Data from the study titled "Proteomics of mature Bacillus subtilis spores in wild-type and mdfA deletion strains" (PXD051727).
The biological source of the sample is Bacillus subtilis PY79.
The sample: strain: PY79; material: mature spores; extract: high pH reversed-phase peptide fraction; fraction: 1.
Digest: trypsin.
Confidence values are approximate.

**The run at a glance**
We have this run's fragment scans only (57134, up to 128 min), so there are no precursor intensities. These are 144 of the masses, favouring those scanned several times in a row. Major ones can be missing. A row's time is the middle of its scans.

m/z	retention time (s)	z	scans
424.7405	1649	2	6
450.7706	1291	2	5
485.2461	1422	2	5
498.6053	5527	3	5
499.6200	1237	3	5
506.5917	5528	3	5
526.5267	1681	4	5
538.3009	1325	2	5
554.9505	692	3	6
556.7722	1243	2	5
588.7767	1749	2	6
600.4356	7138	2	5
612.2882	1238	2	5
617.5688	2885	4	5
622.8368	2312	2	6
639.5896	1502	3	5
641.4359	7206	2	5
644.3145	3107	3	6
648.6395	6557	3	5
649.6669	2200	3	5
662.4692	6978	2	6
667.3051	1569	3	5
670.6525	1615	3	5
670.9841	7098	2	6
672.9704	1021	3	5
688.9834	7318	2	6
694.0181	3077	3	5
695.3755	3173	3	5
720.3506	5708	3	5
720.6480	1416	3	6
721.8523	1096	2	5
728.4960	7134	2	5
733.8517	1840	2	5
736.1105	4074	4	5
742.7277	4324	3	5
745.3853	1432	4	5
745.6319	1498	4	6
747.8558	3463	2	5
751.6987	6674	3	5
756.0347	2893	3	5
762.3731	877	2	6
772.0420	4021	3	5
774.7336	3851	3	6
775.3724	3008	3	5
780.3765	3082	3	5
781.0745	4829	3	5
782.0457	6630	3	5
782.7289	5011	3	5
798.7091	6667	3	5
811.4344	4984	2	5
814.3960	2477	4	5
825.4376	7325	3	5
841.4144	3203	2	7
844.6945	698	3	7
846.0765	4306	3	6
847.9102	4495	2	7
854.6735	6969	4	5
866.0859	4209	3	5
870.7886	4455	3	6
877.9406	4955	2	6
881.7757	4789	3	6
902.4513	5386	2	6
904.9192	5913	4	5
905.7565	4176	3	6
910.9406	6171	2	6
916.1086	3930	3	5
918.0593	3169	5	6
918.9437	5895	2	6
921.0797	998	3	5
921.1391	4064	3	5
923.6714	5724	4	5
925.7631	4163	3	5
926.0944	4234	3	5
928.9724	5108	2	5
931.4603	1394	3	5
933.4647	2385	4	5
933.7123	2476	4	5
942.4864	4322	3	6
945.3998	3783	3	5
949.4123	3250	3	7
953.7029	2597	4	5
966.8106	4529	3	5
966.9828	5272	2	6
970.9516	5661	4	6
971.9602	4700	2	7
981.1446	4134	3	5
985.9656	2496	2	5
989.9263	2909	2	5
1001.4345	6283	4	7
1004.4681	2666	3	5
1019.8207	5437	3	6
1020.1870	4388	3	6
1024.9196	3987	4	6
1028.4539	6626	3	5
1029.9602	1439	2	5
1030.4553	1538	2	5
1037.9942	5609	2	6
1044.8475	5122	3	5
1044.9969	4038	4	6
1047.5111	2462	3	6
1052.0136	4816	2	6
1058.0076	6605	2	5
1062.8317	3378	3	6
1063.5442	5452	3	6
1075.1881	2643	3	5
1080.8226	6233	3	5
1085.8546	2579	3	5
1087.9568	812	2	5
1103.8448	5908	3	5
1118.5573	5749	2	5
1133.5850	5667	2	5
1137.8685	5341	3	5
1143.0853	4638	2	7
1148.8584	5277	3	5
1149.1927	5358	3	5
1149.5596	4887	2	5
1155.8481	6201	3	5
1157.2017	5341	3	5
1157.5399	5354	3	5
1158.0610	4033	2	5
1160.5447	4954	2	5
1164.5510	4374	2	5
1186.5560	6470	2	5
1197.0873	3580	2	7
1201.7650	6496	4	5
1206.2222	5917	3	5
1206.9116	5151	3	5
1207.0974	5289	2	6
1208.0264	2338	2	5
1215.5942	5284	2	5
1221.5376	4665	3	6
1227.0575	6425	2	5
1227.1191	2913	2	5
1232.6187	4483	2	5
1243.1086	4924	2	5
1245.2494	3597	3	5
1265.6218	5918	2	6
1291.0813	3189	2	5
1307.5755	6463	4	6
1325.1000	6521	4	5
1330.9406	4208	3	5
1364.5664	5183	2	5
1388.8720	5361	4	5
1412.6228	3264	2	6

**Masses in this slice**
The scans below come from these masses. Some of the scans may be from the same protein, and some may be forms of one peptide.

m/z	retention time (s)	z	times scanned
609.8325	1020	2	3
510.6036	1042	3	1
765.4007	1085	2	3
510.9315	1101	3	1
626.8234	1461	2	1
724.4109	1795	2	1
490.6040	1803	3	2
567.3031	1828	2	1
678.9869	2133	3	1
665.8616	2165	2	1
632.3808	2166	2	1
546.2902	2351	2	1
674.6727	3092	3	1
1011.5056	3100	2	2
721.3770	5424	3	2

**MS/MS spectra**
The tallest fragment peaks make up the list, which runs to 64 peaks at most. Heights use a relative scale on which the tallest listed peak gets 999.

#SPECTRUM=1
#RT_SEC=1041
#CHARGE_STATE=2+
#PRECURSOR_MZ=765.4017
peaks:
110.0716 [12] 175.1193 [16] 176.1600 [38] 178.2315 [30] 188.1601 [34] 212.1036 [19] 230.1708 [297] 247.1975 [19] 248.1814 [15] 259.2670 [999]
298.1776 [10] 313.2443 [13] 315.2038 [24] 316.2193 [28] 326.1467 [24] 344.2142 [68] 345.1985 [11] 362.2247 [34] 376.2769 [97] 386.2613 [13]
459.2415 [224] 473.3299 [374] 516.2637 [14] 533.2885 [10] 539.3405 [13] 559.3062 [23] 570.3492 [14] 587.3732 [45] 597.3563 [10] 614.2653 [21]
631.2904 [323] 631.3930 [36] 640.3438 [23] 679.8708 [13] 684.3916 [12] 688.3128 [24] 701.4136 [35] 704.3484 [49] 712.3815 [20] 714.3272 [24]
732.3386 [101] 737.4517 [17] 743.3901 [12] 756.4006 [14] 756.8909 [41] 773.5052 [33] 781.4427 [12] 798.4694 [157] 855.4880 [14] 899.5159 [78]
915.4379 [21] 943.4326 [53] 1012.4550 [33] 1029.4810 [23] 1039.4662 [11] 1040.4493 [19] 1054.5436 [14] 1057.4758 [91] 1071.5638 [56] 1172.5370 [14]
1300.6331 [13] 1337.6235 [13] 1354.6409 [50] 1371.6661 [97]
Match: (tmt)-NN(deam)GDTPNNPK(tmt) - 98%
Protein: Alkaline phosphatase 4 (phoA, P19406)
Fragment matches: 212.10 -> internal PN, 230.17 -> tag ion, 316.22 -> a1, 326.15 -> internal PNN, 344.21 -> b1, 376.28 -> y1, 459.24 -> b2, 473.33 -> y2, 516.26 -> b3, 570.35 -> y3-NH3, 587.37 -> y3, 614.27 -> b4-NH3, 631.29 -> b4, 684.39 -> y4-NH3, 701.41 -> y4, 704.35 -> a5, 714.33 -> b5-H2O, 732.34 -> b5, 756.40 -> prec-H2O^2+, 756.89 -> prec-NH3^2+, 781.44 -> y5-NH3, 798.47 -> y5, 899.52 -> y6, 915.44 -> a7, 943.43 -> b7, 1029.48 -> a8, 1039.47 -> b8-H2O, 1040.45 -> b8-NH3, 1054.54 -> y8-NH3, 1057.48 -> b8, 1071.56 -> y8

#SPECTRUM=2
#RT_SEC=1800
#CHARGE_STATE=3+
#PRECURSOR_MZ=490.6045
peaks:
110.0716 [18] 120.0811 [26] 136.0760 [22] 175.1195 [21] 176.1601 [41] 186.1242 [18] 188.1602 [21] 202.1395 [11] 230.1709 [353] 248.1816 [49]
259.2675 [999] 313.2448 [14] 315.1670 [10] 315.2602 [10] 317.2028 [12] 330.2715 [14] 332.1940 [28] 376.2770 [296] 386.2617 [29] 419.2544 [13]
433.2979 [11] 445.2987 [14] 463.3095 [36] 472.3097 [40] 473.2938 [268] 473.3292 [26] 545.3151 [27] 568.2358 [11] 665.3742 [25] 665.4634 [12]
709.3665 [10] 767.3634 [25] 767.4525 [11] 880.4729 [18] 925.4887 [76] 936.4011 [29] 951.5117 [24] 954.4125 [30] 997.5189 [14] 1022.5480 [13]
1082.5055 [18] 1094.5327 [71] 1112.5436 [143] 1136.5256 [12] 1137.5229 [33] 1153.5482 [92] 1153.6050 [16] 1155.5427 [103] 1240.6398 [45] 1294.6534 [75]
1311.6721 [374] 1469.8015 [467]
Match: unknown

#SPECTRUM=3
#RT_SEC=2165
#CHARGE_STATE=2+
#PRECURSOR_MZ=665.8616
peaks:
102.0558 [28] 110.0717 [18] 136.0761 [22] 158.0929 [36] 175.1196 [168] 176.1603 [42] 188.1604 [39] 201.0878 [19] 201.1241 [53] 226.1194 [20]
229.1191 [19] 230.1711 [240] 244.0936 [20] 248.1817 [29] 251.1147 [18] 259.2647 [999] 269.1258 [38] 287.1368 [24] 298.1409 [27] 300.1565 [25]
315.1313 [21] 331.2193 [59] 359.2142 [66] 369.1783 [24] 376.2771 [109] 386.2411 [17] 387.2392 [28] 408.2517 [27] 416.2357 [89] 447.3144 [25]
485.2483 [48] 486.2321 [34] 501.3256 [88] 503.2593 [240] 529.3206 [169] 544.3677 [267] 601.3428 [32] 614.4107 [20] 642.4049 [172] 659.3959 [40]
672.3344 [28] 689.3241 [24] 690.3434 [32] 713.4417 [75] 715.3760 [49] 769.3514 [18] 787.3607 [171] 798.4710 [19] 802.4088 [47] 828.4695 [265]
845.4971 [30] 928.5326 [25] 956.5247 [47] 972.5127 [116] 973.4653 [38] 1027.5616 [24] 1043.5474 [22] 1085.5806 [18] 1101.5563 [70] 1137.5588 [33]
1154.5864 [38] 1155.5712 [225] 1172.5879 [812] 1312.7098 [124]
Match: (tmt)-EGILADQAER - 99%
Protein: Riboflavin biosynthesis protein RibD (ribD, P17618)
Fragment matches: 102.06 -> immonium E, 158.09 -> y1-NH3, 175.12 -> y1, 230.17 -> tag ion, 287.14 -> y2-NH3, 300.16 -> internal LAD, 315.13 -> internal ADQ, 331.22 -> a1, 359.21 -> b1, 416.24 -> b2, 485.25 -> y4-H2O, 486.23 -> y4-NH3, 501.33 -> a3, 503.26 -> y4, 529.32 -> b3, 614.41 -> a4, 642.40 -> b4, 689.32 -> y6, 713.44 -> b5, 802.41 -> y7, 828.47 -> b6, 928.53 -> a7, 956.52 -> b7, 972.51 -> y9, 1027.56 -> b8

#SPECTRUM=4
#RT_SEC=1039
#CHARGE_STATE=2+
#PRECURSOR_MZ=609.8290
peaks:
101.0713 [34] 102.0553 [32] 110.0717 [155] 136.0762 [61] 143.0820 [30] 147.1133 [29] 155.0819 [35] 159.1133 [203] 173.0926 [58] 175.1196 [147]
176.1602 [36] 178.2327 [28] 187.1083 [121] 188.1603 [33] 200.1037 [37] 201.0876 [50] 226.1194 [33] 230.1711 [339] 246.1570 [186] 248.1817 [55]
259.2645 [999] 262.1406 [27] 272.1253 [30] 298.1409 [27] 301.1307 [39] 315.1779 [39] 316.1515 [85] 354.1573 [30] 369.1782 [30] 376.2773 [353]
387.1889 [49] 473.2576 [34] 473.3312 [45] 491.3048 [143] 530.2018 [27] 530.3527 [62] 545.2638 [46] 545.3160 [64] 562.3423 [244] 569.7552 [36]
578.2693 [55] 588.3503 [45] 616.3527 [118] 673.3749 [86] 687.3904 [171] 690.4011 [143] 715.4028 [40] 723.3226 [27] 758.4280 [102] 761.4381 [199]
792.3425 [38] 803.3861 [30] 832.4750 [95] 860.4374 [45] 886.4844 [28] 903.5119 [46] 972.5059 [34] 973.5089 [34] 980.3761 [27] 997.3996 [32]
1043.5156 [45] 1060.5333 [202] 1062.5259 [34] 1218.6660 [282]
Match: SVEAAAQADK(tmt) - 99%
Protein: Alkaline phosphatase 4 (phoA, P19406)
Fragment matches: 101.07 -> immonium Q, 102.06 -> immonium E, 159.11 -> a2, 187.11 -> b2, 230.17 -> tag ion, 272.13 -> internal EAA, 298.14 -> b3-H2O, 316.15 -> b3, 369.18 -> b4-H2O, 376.28 -> y1, 387.19 -> b4, 491.30 -> y2, 545.32 -> y3-NH3, 562.34 -> y3, 673.37 -> y4-NH3, 690.40 -> y4, 761.44 -> y5, 832.48 -> y6, 886.48 -> y7-NH3, 903.51 -> y7

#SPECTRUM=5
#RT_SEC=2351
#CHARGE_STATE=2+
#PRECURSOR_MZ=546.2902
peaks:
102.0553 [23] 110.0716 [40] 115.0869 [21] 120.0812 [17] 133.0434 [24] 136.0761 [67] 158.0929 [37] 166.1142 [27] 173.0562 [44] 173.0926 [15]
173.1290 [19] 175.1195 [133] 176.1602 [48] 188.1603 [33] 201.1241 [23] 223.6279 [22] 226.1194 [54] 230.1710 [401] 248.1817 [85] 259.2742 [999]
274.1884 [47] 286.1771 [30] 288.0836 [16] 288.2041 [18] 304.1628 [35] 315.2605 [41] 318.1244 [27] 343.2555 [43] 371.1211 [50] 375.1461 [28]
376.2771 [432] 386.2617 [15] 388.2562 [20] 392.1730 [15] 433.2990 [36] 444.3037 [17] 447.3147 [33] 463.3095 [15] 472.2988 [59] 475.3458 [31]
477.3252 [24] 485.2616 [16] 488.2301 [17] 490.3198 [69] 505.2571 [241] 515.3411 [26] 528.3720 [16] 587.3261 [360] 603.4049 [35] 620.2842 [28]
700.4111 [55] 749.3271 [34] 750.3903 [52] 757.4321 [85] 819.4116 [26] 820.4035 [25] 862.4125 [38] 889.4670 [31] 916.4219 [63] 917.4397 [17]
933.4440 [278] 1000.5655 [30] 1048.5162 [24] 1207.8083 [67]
Match: (tmt)-LEDLGC(cam)R - 99%
Protein: Amidohydrolase AmhX (amhX, P54983)
Fragment matches: 102.06 -> immonium E, 133.04 -> immonium C(cam), 158.09 -> y1-NH3, 175.12 -> y1, 230.17 -> tag ion, 315.26 -> a1, 318.12 -> y2-NH3, 343.26 -> b1, 375.15 -> y3-NH3, 392.17 -> y3, 444.30 -> a2, 472.30 -> b2, 488.23 -> y4-NH3, 505.26 -> y4, 587.33 -> b3, 620.28 -> y5, 700.41 -> b4, 749.33 -> y6, 757.43 -> b5

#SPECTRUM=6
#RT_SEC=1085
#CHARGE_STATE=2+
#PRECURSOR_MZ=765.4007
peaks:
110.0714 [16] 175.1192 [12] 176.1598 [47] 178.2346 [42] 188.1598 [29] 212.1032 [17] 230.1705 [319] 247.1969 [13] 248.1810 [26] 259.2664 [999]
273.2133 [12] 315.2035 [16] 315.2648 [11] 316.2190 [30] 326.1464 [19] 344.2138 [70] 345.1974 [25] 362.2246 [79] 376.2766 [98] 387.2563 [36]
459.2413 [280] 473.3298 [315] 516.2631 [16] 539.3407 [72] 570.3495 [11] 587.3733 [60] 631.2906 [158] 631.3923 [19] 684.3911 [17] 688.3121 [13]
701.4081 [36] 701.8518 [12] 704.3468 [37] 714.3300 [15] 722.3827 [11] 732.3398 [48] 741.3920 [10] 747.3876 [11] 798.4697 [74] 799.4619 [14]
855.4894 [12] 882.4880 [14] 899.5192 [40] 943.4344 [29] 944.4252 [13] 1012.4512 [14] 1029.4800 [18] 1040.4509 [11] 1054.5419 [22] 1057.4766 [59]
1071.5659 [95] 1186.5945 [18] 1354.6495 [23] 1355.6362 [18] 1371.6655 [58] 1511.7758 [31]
The same precursor as scan 1. The peaks in common include that scan's b7, b8, y1, y2, y3, y5, y6 and y8.
Match: (tmt)-NN(deam)GDTPNNPK(tmt) - 99%
Protein: Alkaline phosphatase 4 (phoA, P19406)
Fragment matches: 212.10 -> internal PN, 230.17 -> tag ion, 316.22 -> a1, 326.15 -> internal PNN, 344.21 -> b1, 376.28 -> y1, 459.24 -> b2, 473.33 -> y2, 516.26 -> b3, 570.35 -> y3-NH3, 587.37 -> y3, 631.29 -> b4, 684.39 -> y4-NH3, 704.35 -> a5, 714.33 -> b5-H2O, 732.34 -> b5, 798.47 -> y5, 882.49 -> y6-NH3, 899.52 -> y6, 943.43 -> b7, 1029.48 -> a8, 1040.45 -> b8-NH3, 1054.54 -> y8-NH3, 1057.48 -> b8, 1071.57 -> y8, 1186.59 -> y9

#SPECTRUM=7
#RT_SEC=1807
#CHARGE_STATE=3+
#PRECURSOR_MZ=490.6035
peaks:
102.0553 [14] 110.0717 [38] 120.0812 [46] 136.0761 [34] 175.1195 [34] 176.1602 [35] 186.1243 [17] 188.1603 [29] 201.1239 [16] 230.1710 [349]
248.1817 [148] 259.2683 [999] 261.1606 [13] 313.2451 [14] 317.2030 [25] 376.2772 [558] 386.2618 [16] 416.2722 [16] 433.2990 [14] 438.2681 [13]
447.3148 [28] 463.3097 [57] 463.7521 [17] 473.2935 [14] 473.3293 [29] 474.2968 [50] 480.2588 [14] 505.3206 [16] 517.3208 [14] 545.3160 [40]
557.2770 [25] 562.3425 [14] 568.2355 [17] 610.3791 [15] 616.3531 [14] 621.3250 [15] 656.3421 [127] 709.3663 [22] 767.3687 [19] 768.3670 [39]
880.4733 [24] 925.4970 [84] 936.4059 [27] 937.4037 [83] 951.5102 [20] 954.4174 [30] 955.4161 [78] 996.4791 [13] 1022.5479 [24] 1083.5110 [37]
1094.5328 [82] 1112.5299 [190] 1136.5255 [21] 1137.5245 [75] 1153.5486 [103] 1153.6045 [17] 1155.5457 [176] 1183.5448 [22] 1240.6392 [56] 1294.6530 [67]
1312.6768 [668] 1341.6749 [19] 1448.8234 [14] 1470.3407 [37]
Match: none found

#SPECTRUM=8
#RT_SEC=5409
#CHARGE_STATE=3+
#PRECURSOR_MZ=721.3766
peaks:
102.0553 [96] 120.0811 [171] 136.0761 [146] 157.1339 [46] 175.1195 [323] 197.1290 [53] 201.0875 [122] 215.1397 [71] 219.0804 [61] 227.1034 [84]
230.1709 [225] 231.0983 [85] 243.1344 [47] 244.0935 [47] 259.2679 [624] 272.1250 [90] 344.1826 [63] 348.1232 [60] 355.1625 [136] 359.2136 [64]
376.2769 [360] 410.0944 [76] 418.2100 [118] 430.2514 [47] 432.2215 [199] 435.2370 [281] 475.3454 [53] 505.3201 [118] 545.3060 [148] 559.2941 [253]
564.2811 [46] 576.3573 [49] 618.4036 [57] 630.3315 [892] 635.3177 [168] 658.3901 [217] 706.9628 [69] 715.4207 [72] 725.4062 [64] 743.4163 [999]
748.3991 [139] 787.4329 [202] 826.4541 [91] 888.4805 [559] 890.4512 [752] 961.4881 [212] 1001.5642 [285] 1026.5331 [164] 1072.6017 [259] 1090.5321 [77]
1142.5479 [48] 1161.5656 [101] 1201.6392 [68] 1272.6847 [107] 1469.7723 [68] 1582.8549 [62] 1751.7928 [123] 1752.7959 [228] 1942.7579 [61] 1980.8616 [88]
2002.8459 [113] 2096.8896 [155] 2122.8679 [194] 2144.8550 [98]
Match: (tmt)-EAEAIM(ox)AEAITEIIGAER - 99%
Protein: Amidohydrolase AmhX (amhX, P54983)
Fragment matches: 102.06 -> immonium E, 175.12 -> y1, 197.13 -> internal IT-H2O, 201.09 -> internal AE, 215.14 -> internal IT, 219.08 -> internal M(ox)A, 230.17 -> tag ion, 231.10 -> internal TE, 243.13 -> internal EI, 272.13 -> internal AEA, 344.18 -> internal ITE, 348.12 -> internal M(ox)AE, 359.21 -> b1, 430.25 -> b2, 432.22 -> y4, 545.31 -> y5, 559.29 -> b3, 630.33 -> b4, 658.39 -> y6, 715.42 -> a5, 725.41 -> b5-H2O, 743.42 -> b5, 787.43 -> y7, 826.45 -> b6-CH4SO, 888.48 -> y8, 890.45 -> b6, 961.49 -> b7, 1001.56 -> y9, 1026.53 -> b8-CH4SO, 1072.60 -> y10, 1090.53 -> b8, 1161.57 -> b9, 1201.64 -> y11, 1272.68 -> y12

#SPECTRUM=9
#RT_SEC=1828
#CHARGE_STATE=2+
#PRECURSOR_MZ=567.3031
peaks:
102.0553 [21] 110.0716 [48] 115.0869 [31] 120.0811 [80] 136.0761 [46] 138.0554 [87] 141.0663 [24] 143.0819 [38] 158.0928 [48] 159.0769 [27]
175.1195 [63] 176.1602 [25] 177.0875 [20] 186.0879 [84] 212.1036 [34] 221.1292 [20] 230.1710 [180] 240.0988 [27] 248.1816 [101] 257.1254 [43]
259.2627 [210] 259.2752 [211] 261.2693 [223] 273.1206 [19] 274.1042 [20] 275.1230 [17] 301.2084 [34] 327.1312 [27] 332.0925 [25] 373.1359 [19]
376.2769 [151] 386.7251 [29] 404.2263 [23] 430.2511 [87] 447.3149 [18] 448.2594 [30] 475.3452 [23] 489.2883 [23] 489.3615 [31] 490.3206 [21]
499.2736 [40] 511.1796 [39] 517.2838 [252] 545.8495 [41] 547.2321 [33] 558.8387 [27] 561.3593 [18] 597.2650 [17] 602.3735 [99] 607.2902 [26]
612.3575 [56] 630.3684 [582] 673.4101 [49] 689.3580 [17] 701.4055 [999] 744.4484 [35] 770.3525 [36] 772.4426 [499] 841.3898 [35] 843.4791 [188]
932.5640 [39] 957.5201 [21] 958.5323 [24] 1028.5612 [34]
Match: (tmt)-AESLAAANAS - 99%
Protein: Amidohydrolase AmhX (amhX, P54983)
Fragment matches: 102.06 -> immonium E, 115.09 -> internal AA-CO, 143.08 -> internal AA, 158.09 -> internal AN-CO, 159.08 -> y2-H2O, 177.09 -> y2, 186.09 -> internal AN, 230.17 -> tag ion, 257.13 -> internal AAN, 273.12 -> y3-H2O, 274.10 -> y3-NH3, 301.21 -> b1, 430.25 -> b2, 489.29 -> a3, 499.27 -> b3-H2O, 517.28 -> b3, 602.37 -> a4, 612.36 -> b4-H2O, 630.37 -> b4, 673.41 -> a5, 701.41 -> b5, 744.45 -> a6, 772.44 -> b6, 843.48 -> b7, 957.52 -> b8, 1028.56 -> b9

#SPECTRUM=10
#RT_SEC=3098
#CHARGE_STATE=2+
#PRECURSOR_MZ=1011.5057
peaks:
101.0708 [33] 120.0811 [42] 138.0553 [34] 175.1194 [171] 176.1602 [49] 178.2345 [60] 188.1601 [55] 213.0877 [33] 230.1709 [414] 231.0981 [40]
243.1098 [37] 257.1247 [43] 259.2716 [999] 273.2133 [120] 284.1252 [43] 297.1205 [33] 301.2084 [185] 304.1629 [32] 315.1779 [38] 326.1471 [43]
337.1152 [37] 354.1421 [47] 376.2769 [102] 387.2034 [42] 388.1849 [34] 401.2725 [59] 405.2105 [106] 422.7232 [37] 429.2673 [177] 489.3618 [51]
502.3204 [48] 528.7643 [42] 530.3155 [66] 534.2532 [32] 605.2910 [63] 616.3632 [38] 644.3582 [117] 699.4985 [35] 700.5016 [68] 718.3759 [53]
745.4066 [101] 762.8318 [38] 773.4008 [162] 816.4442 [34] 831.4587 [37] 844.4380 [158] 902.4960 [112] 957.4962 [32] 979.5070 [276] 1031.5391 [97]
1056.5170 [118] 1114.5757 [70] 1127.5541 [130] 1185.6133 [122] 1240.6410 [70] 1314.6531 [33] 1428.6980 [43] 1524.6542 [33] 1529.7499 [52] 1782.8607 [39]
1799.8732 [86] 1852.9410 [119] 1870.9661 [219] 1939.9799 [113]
Match: (tmt)-AQTNEAM(ox)EALIAETER - 99%
Protein: Amidohydrolase AmhX (amhX, P54983)
Fragment matches: 101.07 -> immonium Q, 175.12 -> y1, 230.17 -> tag ion, 273.21 -> a1, 301.21 -> b1, 304.16 -> y2, 387.20 -> y3-H2O, 388.18 -> y3-NH3, 401.27 -> a2, 405.21 -> y3, 429.27 -> b2, 502.32 -> a3, 530.32 -> b3, 534.25 -> y4, 605.29 -> y5, 616.36 -> a4, 644.36 -> b4, 718.38 -> y6, 745.41 -> a5, 773.40 -> b5, 816.44 -> a6, 831.46 -> y7, 844.44 -> b6, 902.50 -> y8, 979.51 -> prec-CH4SO^2+, 1031.54 -> y9, 1056.52 -> b8-CH4SO, 1114.58 -> y10-CH4SO, 1127.55 -> b9-CH4SO, 1185.61 -> y11-CH4SO, 1240.64 -> b10-CH4SO, 1314.65 -> y12-CH4SO, 1428.70 -> y13-CH4SO, 1529.75 -> y14-CH4SO

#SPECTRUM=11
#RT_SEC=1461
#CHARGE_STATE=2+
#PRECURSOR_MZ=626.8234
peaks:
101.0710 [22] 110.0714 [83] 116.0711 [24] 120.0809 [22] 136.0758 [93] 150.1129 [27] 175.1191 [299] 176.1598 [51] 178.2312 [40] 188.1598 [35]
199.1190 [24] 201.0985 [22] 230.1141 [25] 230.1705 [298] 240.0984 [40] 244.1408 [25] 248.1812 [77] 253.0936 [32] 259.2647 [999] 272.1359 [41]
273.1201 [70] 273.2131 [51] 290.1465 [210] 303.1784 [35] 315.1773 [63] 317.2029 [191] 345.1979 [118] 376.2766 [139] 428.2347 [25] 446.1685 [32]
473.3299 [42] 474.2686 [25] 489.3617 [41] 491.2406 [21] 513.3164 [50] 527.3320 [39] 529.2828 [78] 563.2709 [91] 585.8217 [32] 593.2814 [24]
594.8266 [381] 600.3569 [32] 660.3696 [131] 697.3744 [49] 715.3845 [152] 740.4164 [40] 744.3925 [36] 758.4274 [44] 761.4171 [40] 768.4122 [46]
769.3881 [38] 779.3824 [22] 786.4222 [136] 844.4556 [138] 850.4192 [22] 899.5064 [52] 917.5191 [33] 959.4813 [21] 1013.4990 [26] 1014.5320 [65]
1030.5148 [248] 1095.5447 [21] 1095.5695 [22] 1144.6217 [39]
Match: (tmt)-DM(ox)TVSAIDR - 99%
Protein: Alkaline phosphatase 4 (phoA, P19406)
Fragment matches: 175.12 -> y1, 230.17 -> tag ion, 272.14 -> y2-H2O, 273.12 -> y2-NH3, 290.15 -> y2, 317.20 -> a1, 345.20 -> b1, 428.23 -> b2-CH4SO, 474.27 -> y4, 529.28 -> b3-CH4SO, 593.28 -> b3, 594.83 -> prec-CH4SO^2+, 660.37 -> y6, 715.38 -> b5-CH4SO, 744.39 -> y7-NH3, 761.42 -> y7, 779.38 -> b5, 786.42 -> b6-CH4SO, 844.46 -> y8-CH4SO, 850.42 -> b6, 899.51 -> b7-CH4SO, 1014.53 -> b8-CH4SO

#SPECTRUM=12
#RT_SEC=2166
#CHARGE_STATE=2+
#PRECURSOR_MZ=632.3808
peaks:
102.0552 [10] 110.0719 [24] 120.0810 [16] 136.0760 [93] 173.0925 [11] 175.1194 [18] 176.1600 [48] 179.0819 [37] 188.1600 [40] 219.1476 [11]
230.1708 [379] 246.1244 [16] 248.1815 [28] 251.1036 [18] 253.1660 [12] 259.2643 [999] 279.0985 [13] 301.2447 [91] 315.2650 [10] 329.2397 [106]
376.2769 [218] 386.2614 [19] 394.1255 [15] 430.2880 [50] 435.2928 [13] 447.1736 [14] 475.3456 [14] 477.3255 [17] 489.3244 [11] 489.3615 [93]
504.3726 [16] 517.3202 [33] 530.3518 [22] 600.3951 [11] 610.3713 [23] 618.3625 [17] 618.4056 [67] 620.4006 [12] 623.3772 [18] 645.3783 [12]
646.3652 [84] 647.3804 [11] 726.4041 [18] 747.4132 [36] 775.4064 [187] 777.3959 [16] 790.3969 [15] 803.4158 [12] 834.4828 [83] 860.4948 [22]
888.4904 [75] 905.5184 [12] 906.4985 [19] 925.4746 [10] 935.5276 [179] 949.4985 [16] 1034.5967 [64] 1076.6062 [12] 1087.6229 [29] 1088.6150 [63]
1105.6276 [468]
Match: (tmt)-VTSEEIK(tmt) - 99%
Protein: Alkaline phosphatase 4 (phoA, P19406)
Fragment matches: 102.06 -> immonium E, 230.17 -> tag ion, 301.24 -> a1, 329.24 -> b1, 376.28 -> y1, 430.29 -> b2, 447.17 -> internal TSEE, 489.32 -> a3, 489.36 -> y2, 517.32 -> b3, 600.40 -> y3-H2O, 618.41 -> y3, 623.38 -> prec-H2O^2+, 646.37 -> b4, 747.41 -> a5, 775.41 -> b5, 834.48 -> y5, 860.49 -> a6, 888.49 -> b6, 935.53 -> y6

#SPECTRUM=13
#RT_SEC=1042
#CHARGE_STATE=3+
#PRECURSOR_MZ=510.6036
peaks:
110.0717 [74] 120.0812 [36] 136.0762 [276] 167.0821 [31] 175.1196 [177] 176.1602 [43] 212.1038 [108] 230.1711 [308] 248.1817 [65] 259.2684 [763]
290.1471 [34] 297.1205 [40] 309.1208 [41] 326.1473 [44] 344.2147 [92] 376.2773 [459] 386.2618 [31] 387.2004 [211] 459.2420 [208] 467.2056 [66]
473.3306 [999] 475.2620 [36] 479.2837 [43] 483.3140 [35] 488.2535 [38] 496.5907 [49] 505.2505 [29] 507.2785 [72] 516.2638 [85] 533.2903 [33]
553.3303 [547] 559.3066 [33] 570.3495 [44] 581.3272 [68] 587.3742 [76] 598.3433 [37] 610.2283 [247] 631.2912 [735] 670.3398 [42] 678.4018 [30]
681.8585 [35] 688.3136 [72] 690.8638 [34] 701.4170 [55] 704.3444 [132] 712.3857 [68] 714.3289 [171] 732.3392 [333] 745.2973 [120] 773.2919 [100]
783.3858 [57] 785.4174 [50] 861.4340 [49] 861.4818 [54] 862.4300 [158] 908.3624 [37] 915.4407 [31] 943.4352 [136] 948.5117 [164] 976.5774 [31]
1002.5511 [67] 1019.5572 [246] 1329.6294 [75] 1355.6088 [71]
The same neutral mass as scan 1, at another charge and at about the same time. Recurring here: that scan's b3, b4, b5, b7, y1, y2, y3 and y4.
Match: (tmt)-NN(deam)GDTPNNPK(tmt) - 98%
Protein: Alkaline phosphatase 4 (phoA, P19406)
Fragment matches: 230.17 -> tag ion, 326.15 -> internal PNN, 344.21 -> b1, 376.28 -> y1, 459.24 -> b2, 473.33 -> y2, 516.26 -> b3, 570.35 -> y3-NH3, 587.37 -> y3, 631.29 -> b4, 701.42 -> y4, 704.34 -> a5, 714.33 -> b5-H2O, 732.34 -> b5, 915.44 -> a7, 943.44 -> b7

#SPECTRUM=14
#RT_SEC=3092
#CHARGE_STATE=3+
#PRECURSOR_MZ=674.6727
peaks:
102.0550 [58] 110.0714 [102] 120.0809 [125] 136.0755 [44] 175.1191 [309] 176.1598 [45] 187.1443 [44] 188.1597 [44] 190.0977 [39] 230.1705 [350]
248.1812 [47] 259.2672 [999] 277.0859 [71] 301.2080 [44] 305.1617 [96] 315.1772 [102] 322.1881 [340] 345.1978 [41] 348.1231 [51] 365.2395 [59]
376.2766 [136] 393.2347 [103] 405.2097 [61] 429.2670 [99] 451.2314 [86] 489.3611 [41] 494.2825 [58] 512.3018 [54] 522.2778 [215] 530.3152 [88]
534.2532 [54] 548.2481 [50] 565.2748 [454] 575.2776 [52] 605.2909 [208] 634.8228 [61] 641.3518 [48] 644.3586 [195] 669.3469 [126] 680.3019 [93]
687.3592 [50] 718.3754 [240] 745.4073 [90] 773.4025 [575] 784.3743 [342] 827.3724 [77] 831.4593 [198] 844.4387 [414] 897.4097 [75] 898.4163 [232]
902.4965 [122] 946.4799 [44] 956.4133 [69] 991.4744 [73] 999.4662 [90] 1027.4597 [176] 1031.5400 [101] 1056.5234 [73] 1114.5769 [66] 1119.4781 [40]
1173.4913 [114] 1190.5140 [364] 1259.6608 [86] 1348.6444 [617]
Same neutral mass as scan 10, in a different charge state and at about the same time. Shared peaks include that scan's y1, y3, y4, y5, y6, y7, y8 and y9.
Match: (tmt)-AQTNEAM(ox)EALIAETER - 99%
Protein: Amidohydrolase AmhX (amhX, P54983)
Fragment matches: 102.06 -> immonium E, 175.12 -> y1, 230.17 -> tag ion, 301.21 -> b1, 348.12 -> internal EAM(ox), 405.21 -> y3, 429.27 -> b2, 512.30 -> b3-H2O, 530.32 -> b3, 534.25 -> y4, 605.29 -> y5, 644.36 -> b4, 718.38 -> y6, 745.41 -> a5, 773.40 -> b5, 831.46 -> y7, 844.44 -> b6, 902.50 -> y8, 991.47 -> b7, 1031.54 -> y9, 1056.52 -> b8-CH4SO, 1114.58 -> y10-CH4SO

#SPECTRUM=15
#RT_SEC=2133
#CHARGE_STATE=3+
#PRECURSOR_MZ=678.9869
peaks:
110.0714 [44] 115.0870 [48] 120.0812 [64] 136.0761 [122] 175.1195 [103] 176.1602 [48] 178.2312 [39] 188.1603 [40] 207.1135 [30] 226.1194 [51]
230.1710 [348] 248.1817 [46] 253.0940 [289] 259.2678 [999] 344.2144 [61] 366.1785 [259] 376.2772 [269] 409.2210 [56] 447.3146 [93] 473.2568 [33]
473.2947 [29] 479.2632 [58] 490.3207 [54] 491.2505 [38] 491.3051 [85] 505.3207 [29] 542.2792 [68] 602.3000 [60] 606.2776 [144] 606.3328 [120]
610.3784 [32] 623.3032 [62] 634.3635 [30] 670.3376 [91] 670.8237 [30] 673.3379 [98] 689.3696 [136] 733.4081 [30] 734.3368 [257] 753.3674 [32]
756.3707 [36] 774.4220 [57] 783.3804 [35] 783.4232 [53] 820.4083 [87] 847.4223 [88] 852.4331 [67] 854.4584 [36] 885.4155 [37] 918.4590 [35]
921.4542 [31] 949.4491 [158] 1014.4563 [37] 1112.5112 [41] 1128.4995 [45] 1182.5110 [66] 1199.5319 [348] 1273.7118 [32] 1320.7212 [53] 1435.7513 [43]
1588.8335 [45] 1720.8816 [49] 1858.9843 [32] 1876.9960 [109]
Match: (tmt)-NM(ox)DQIANSYM(ox)DDK(tmt) - 99%
Protein: Alkaline phosphatase 4 (phoA, P19406)
Fragment matches: 136.08 -> immonium Y, 230.17 -> tag ion, 344.21 -> b1, 376.28 -> y1, 473.29 -> y2-H2O, 491.25 -> b2, 491.31 -> y2, 542.28 -> b3-CH4SO, 606.28 -> b3, 606.33 -> y3, 670.34 -> b4-CH4SO, 689.37 -> y4-CH4SO, 734.34 -> b4, 753.37 -> y4, 783.42 -> b5-CH4SO, 847.42 -> b5, 852.43 -> y5-CH4SO, 854.46 -> b6-CH4SO, 918.46 -> b6
Probably co-isolated: (tmt)-NEEAFEYAR [z=2] - 175.12 -> y1, 409.22 -> y3, 473.26 -> b2, 602.30 -> b3, 673.34 -> b4, 756.37 -> y6, 820.41 -> b5, 885.42 -> y7, 949.45 -> b6, 1014.46 -> y8, 1112.51 -> b7

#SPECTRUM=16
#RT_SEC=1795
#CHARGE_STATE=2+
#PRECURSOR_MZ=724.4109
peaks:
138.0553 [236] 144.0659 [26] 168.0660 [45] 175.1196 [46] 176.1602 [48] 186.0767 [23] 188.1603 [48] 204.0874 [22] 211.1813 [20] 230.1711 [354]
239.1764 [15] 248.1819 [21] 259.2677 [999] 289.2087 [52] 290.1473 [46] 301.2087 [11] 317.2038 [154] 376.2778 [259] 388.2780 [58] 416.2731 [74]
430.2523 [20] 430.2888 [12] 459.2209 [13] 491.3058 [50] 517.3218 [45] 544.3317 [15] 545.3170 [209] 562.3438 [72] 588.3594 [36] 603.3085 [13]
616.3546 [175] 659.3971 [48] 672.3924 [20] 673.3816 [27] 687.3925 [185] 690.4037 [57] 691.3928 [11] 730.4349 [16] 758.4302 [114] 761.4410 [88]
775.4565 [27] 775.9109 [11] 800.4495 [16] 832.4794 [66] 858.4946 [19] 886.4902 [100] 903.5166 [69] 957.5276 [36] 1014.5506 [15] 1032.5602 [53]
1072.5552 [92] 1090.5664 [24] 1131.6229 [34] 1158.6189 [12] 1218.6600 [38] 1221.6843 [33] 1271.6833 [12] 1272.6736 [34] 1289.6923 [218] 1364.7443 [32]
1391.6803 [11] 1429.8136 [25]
Against scan 4, this peptide measures about 229.16 Da heavier. The peaks in common include scan 4's y1, y2, y3, y4, y5, y6 and y7. Shifted by that mass: scan 4's b2 to 416.27, b3 to 545.32, b4 to 616.35.
Match: (tmt)-SVEAAAQADK(tmt) - 99%
Protein: Alkaline phosphatase 4 (phoA, P19406)
Fragment matches: 230.17 -> tag ion, 289.21 -> a1, 317.20 -> b1, 376.28 -> y1, 388.28 -> a2, 416.27 -> b2, 491.31 -> y2, 517.32 -> a3, 544.33 -> y3-H2O, 545.32 -> b3, 562.34 -> y3, 588.36 -> a4, 616.35 -> b4, 659.40 -> a5, 672.39 -> y4-H2O, 673.38 -> y4-NH3, 687.39 -> b5, 690.40 -> y4, 730.43 -> a6, 758.43 -> b6, 761.44 -> y5, 832.48 -> y6, 858.49 -> a7, 886.49 -> b7, 903.52 -> y7, 957.53 -> b8, 1014.55 -> y8-H2O, 1032.56 -> y8, 1072.56 -> b9, 1131.62 -> y9

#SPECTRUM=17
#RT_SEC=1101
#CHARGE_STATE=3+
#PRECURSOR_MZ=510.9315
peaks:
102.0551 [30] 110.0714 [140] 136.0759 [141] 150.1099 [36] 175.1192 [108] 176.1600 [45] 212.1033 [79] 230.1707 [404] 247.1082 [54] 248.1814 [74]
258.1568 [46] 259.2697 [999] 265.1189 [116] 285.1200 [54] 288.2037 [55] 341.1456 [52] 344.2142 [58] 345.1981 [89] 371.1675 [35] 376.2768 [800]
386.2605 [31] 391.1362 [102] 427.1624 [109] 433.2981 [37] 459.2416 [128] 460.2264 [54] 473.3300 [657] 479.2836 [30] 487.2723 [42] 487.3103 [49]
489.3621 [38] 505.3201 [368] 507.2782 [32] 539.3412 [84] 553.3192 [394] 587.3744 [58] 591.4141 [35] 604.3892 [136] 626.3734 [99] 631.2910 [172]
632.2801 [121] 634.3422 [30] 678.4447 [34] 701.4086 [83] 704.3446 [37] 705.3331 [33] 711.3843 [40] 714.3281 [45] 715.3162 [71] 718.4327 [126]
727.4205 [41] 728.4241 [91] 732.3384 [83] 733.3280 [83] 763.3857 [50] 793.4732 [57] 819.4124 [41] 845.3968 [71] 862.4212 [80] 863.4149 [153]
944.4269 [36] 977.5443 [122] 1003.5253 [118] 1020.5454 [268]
Against scan 13, the neutral mass is about 0.98 Da heavier. Shared peaks include that scan's b1, b2, b4, b5, y1, y2 and y3. Shifted by that mass: that scan's b7 to 944.43.
Match: (tmt)-NN(deam)GDTPN(deam)NPK(tmt) - 65%; (tmt)-N(deam)NGDTPN(deam)NPK(tmt) - 10%; (tmt)-N(deam)N(deam)GDTPNNPK(tmt) - 10%; none of these - 15%
Protein: Alkaline phosphatase 4 (phoA, P19406)
Fragment matches (first sequence): 230.17 -> tag ion, 344.21 -> b1, 376.28 -> y1, 459.24 -> b2, 473.33 -> y2, 587.37 -> y3, 631.29 -> b4, 704.34 -> a5, 714.33 -> b5-H2O, 715.32 -> b5-NH3, 732.34 -> b5, 944.43 -> b7

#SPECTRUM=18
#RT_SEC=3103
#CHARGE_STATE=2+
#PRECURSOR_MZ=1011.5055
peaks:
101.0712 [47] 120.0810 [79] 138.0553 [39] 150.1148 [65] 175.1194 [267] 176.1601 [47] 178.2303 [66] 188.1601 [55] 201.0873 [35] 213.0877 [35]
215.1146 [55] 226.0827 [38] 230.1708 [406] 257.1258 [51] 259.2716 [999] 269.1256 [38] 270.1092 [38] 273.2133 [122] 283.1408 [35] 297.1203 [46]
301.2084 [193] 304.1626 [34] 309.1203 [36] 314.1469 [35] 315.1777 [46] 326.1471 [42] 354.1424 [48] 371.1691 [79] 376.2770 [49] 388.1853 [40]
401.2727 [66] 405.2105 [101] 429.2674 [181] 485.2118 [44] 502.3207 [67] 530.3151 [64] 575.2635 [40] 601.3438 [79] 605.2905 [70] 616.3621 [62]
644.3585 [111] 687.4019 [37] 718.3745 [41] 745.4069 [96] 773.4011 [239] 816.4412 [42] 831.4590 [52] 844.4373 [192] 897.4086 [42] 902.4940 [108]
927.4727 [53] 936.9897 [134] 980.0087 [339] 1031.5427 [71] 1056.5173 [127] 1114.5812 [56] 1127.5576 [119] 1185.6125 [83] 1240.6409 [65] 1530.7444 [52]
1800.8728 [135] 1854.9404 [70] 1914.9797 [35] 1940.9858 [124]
The same neutral mass as scan 14, at another charge and at about the same time. Shared peaks include that scan's b6, y1, y3, y5, y6, y7, y8 and y9.
Match: (tmt)-AQTNEAM(ox)EALIAETER - 99%
Protein: Amidohydrolase AmhX (amhX, P54983)
Fragment matches: 101.07 -> immonium Q, 175.12 -> y1, 230.17 -> tag ion, 273.21 -> a1, 301.21 -> b1, 304.16 -> y2, 388.19 -> y3-NH3, 401.27 -> a2, 405.21 -> y3, 429.27 -> b2, 502.32 -> a3, 530.32 -> b3, 605.29 -> y5, 616.36 -> a4, 644.36 -> b4, 718.37 -> y6, 745.41 -> a5, 773.40 -> b5, 816.44 -> a6, 831.46 -> y7, 844.44 -> b6, 902.49 -> y8, 927.47 -> b7-CH4SO, 1031.54 -> y9, 1056.52 -> b8-CH4SO, 1114.58 -> y10-CH4SO, 1127.56 -> b9-CH4SO, 1185.61 -> y11-CH4SO, 1240.64 -> b10-CH4SO

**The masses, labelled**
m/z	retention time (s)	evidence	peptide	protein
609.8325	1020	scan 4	SVEAAAQADK(tmt)	phoA
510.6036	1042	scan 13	(tmt)-NN(deam)GDTPNNPK(tmt)	phoA
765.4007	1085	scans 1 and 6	(tmt)-NN(deam)GDTPNNPK(tmt)	phoA
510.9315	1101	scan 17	(tmt)-NN(deam)GDTPN(deam)NPK(tmt) (site uncertain)	phoA
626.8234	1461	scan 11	(tmt)-DM(ox)TVSAIDR	phoA
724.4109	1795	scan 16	(tmt)-SVEAAAQADK(tmt)	phoA
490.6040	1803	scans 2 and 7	unassigned	-
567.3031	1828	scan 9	(tmt)-AESLAAANAS	amhX
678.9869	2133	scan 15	(tmt)-NM(ox)DQIANSYM(ox)DDK(tmt)	phoA
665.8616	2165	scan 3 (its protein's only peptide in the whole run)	(tmt)-EGILADQAER	ribD (rests on one peptide)
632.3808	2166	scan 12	(tmt)-VTSEEIK(tmt)	phoA
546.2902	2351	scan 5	(tmt)-LEDLGC(cam)R	amhX
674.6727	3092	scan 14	(tmt)-AQTNEAM(ox)EALIAETER	amhX
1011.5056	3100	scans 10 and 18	(tmt)-AQTNEAM(ox)EALIAETER	amhX
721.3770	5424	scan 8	(tmt)-EAEAIM(ox)AEAITEIIGAER	amhX

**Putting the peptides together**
- Scans 1, 4, 6, 11, 12, 13, 15, 16 and 17: 5 peptides of Alkaline phosphatase 4 (phoA, P19406). These scans cover residues 73-82, 174-186, 261-269 and 382-398 of its 461 residues.
- Scans 5, 8, 9, 10, 14 and 18: 4 peptides of Amidohydrolase AmhX (amhX, P54983). These scans cover residues 40-46, 245-260, 289-306 and 374-383 of its 383 residues.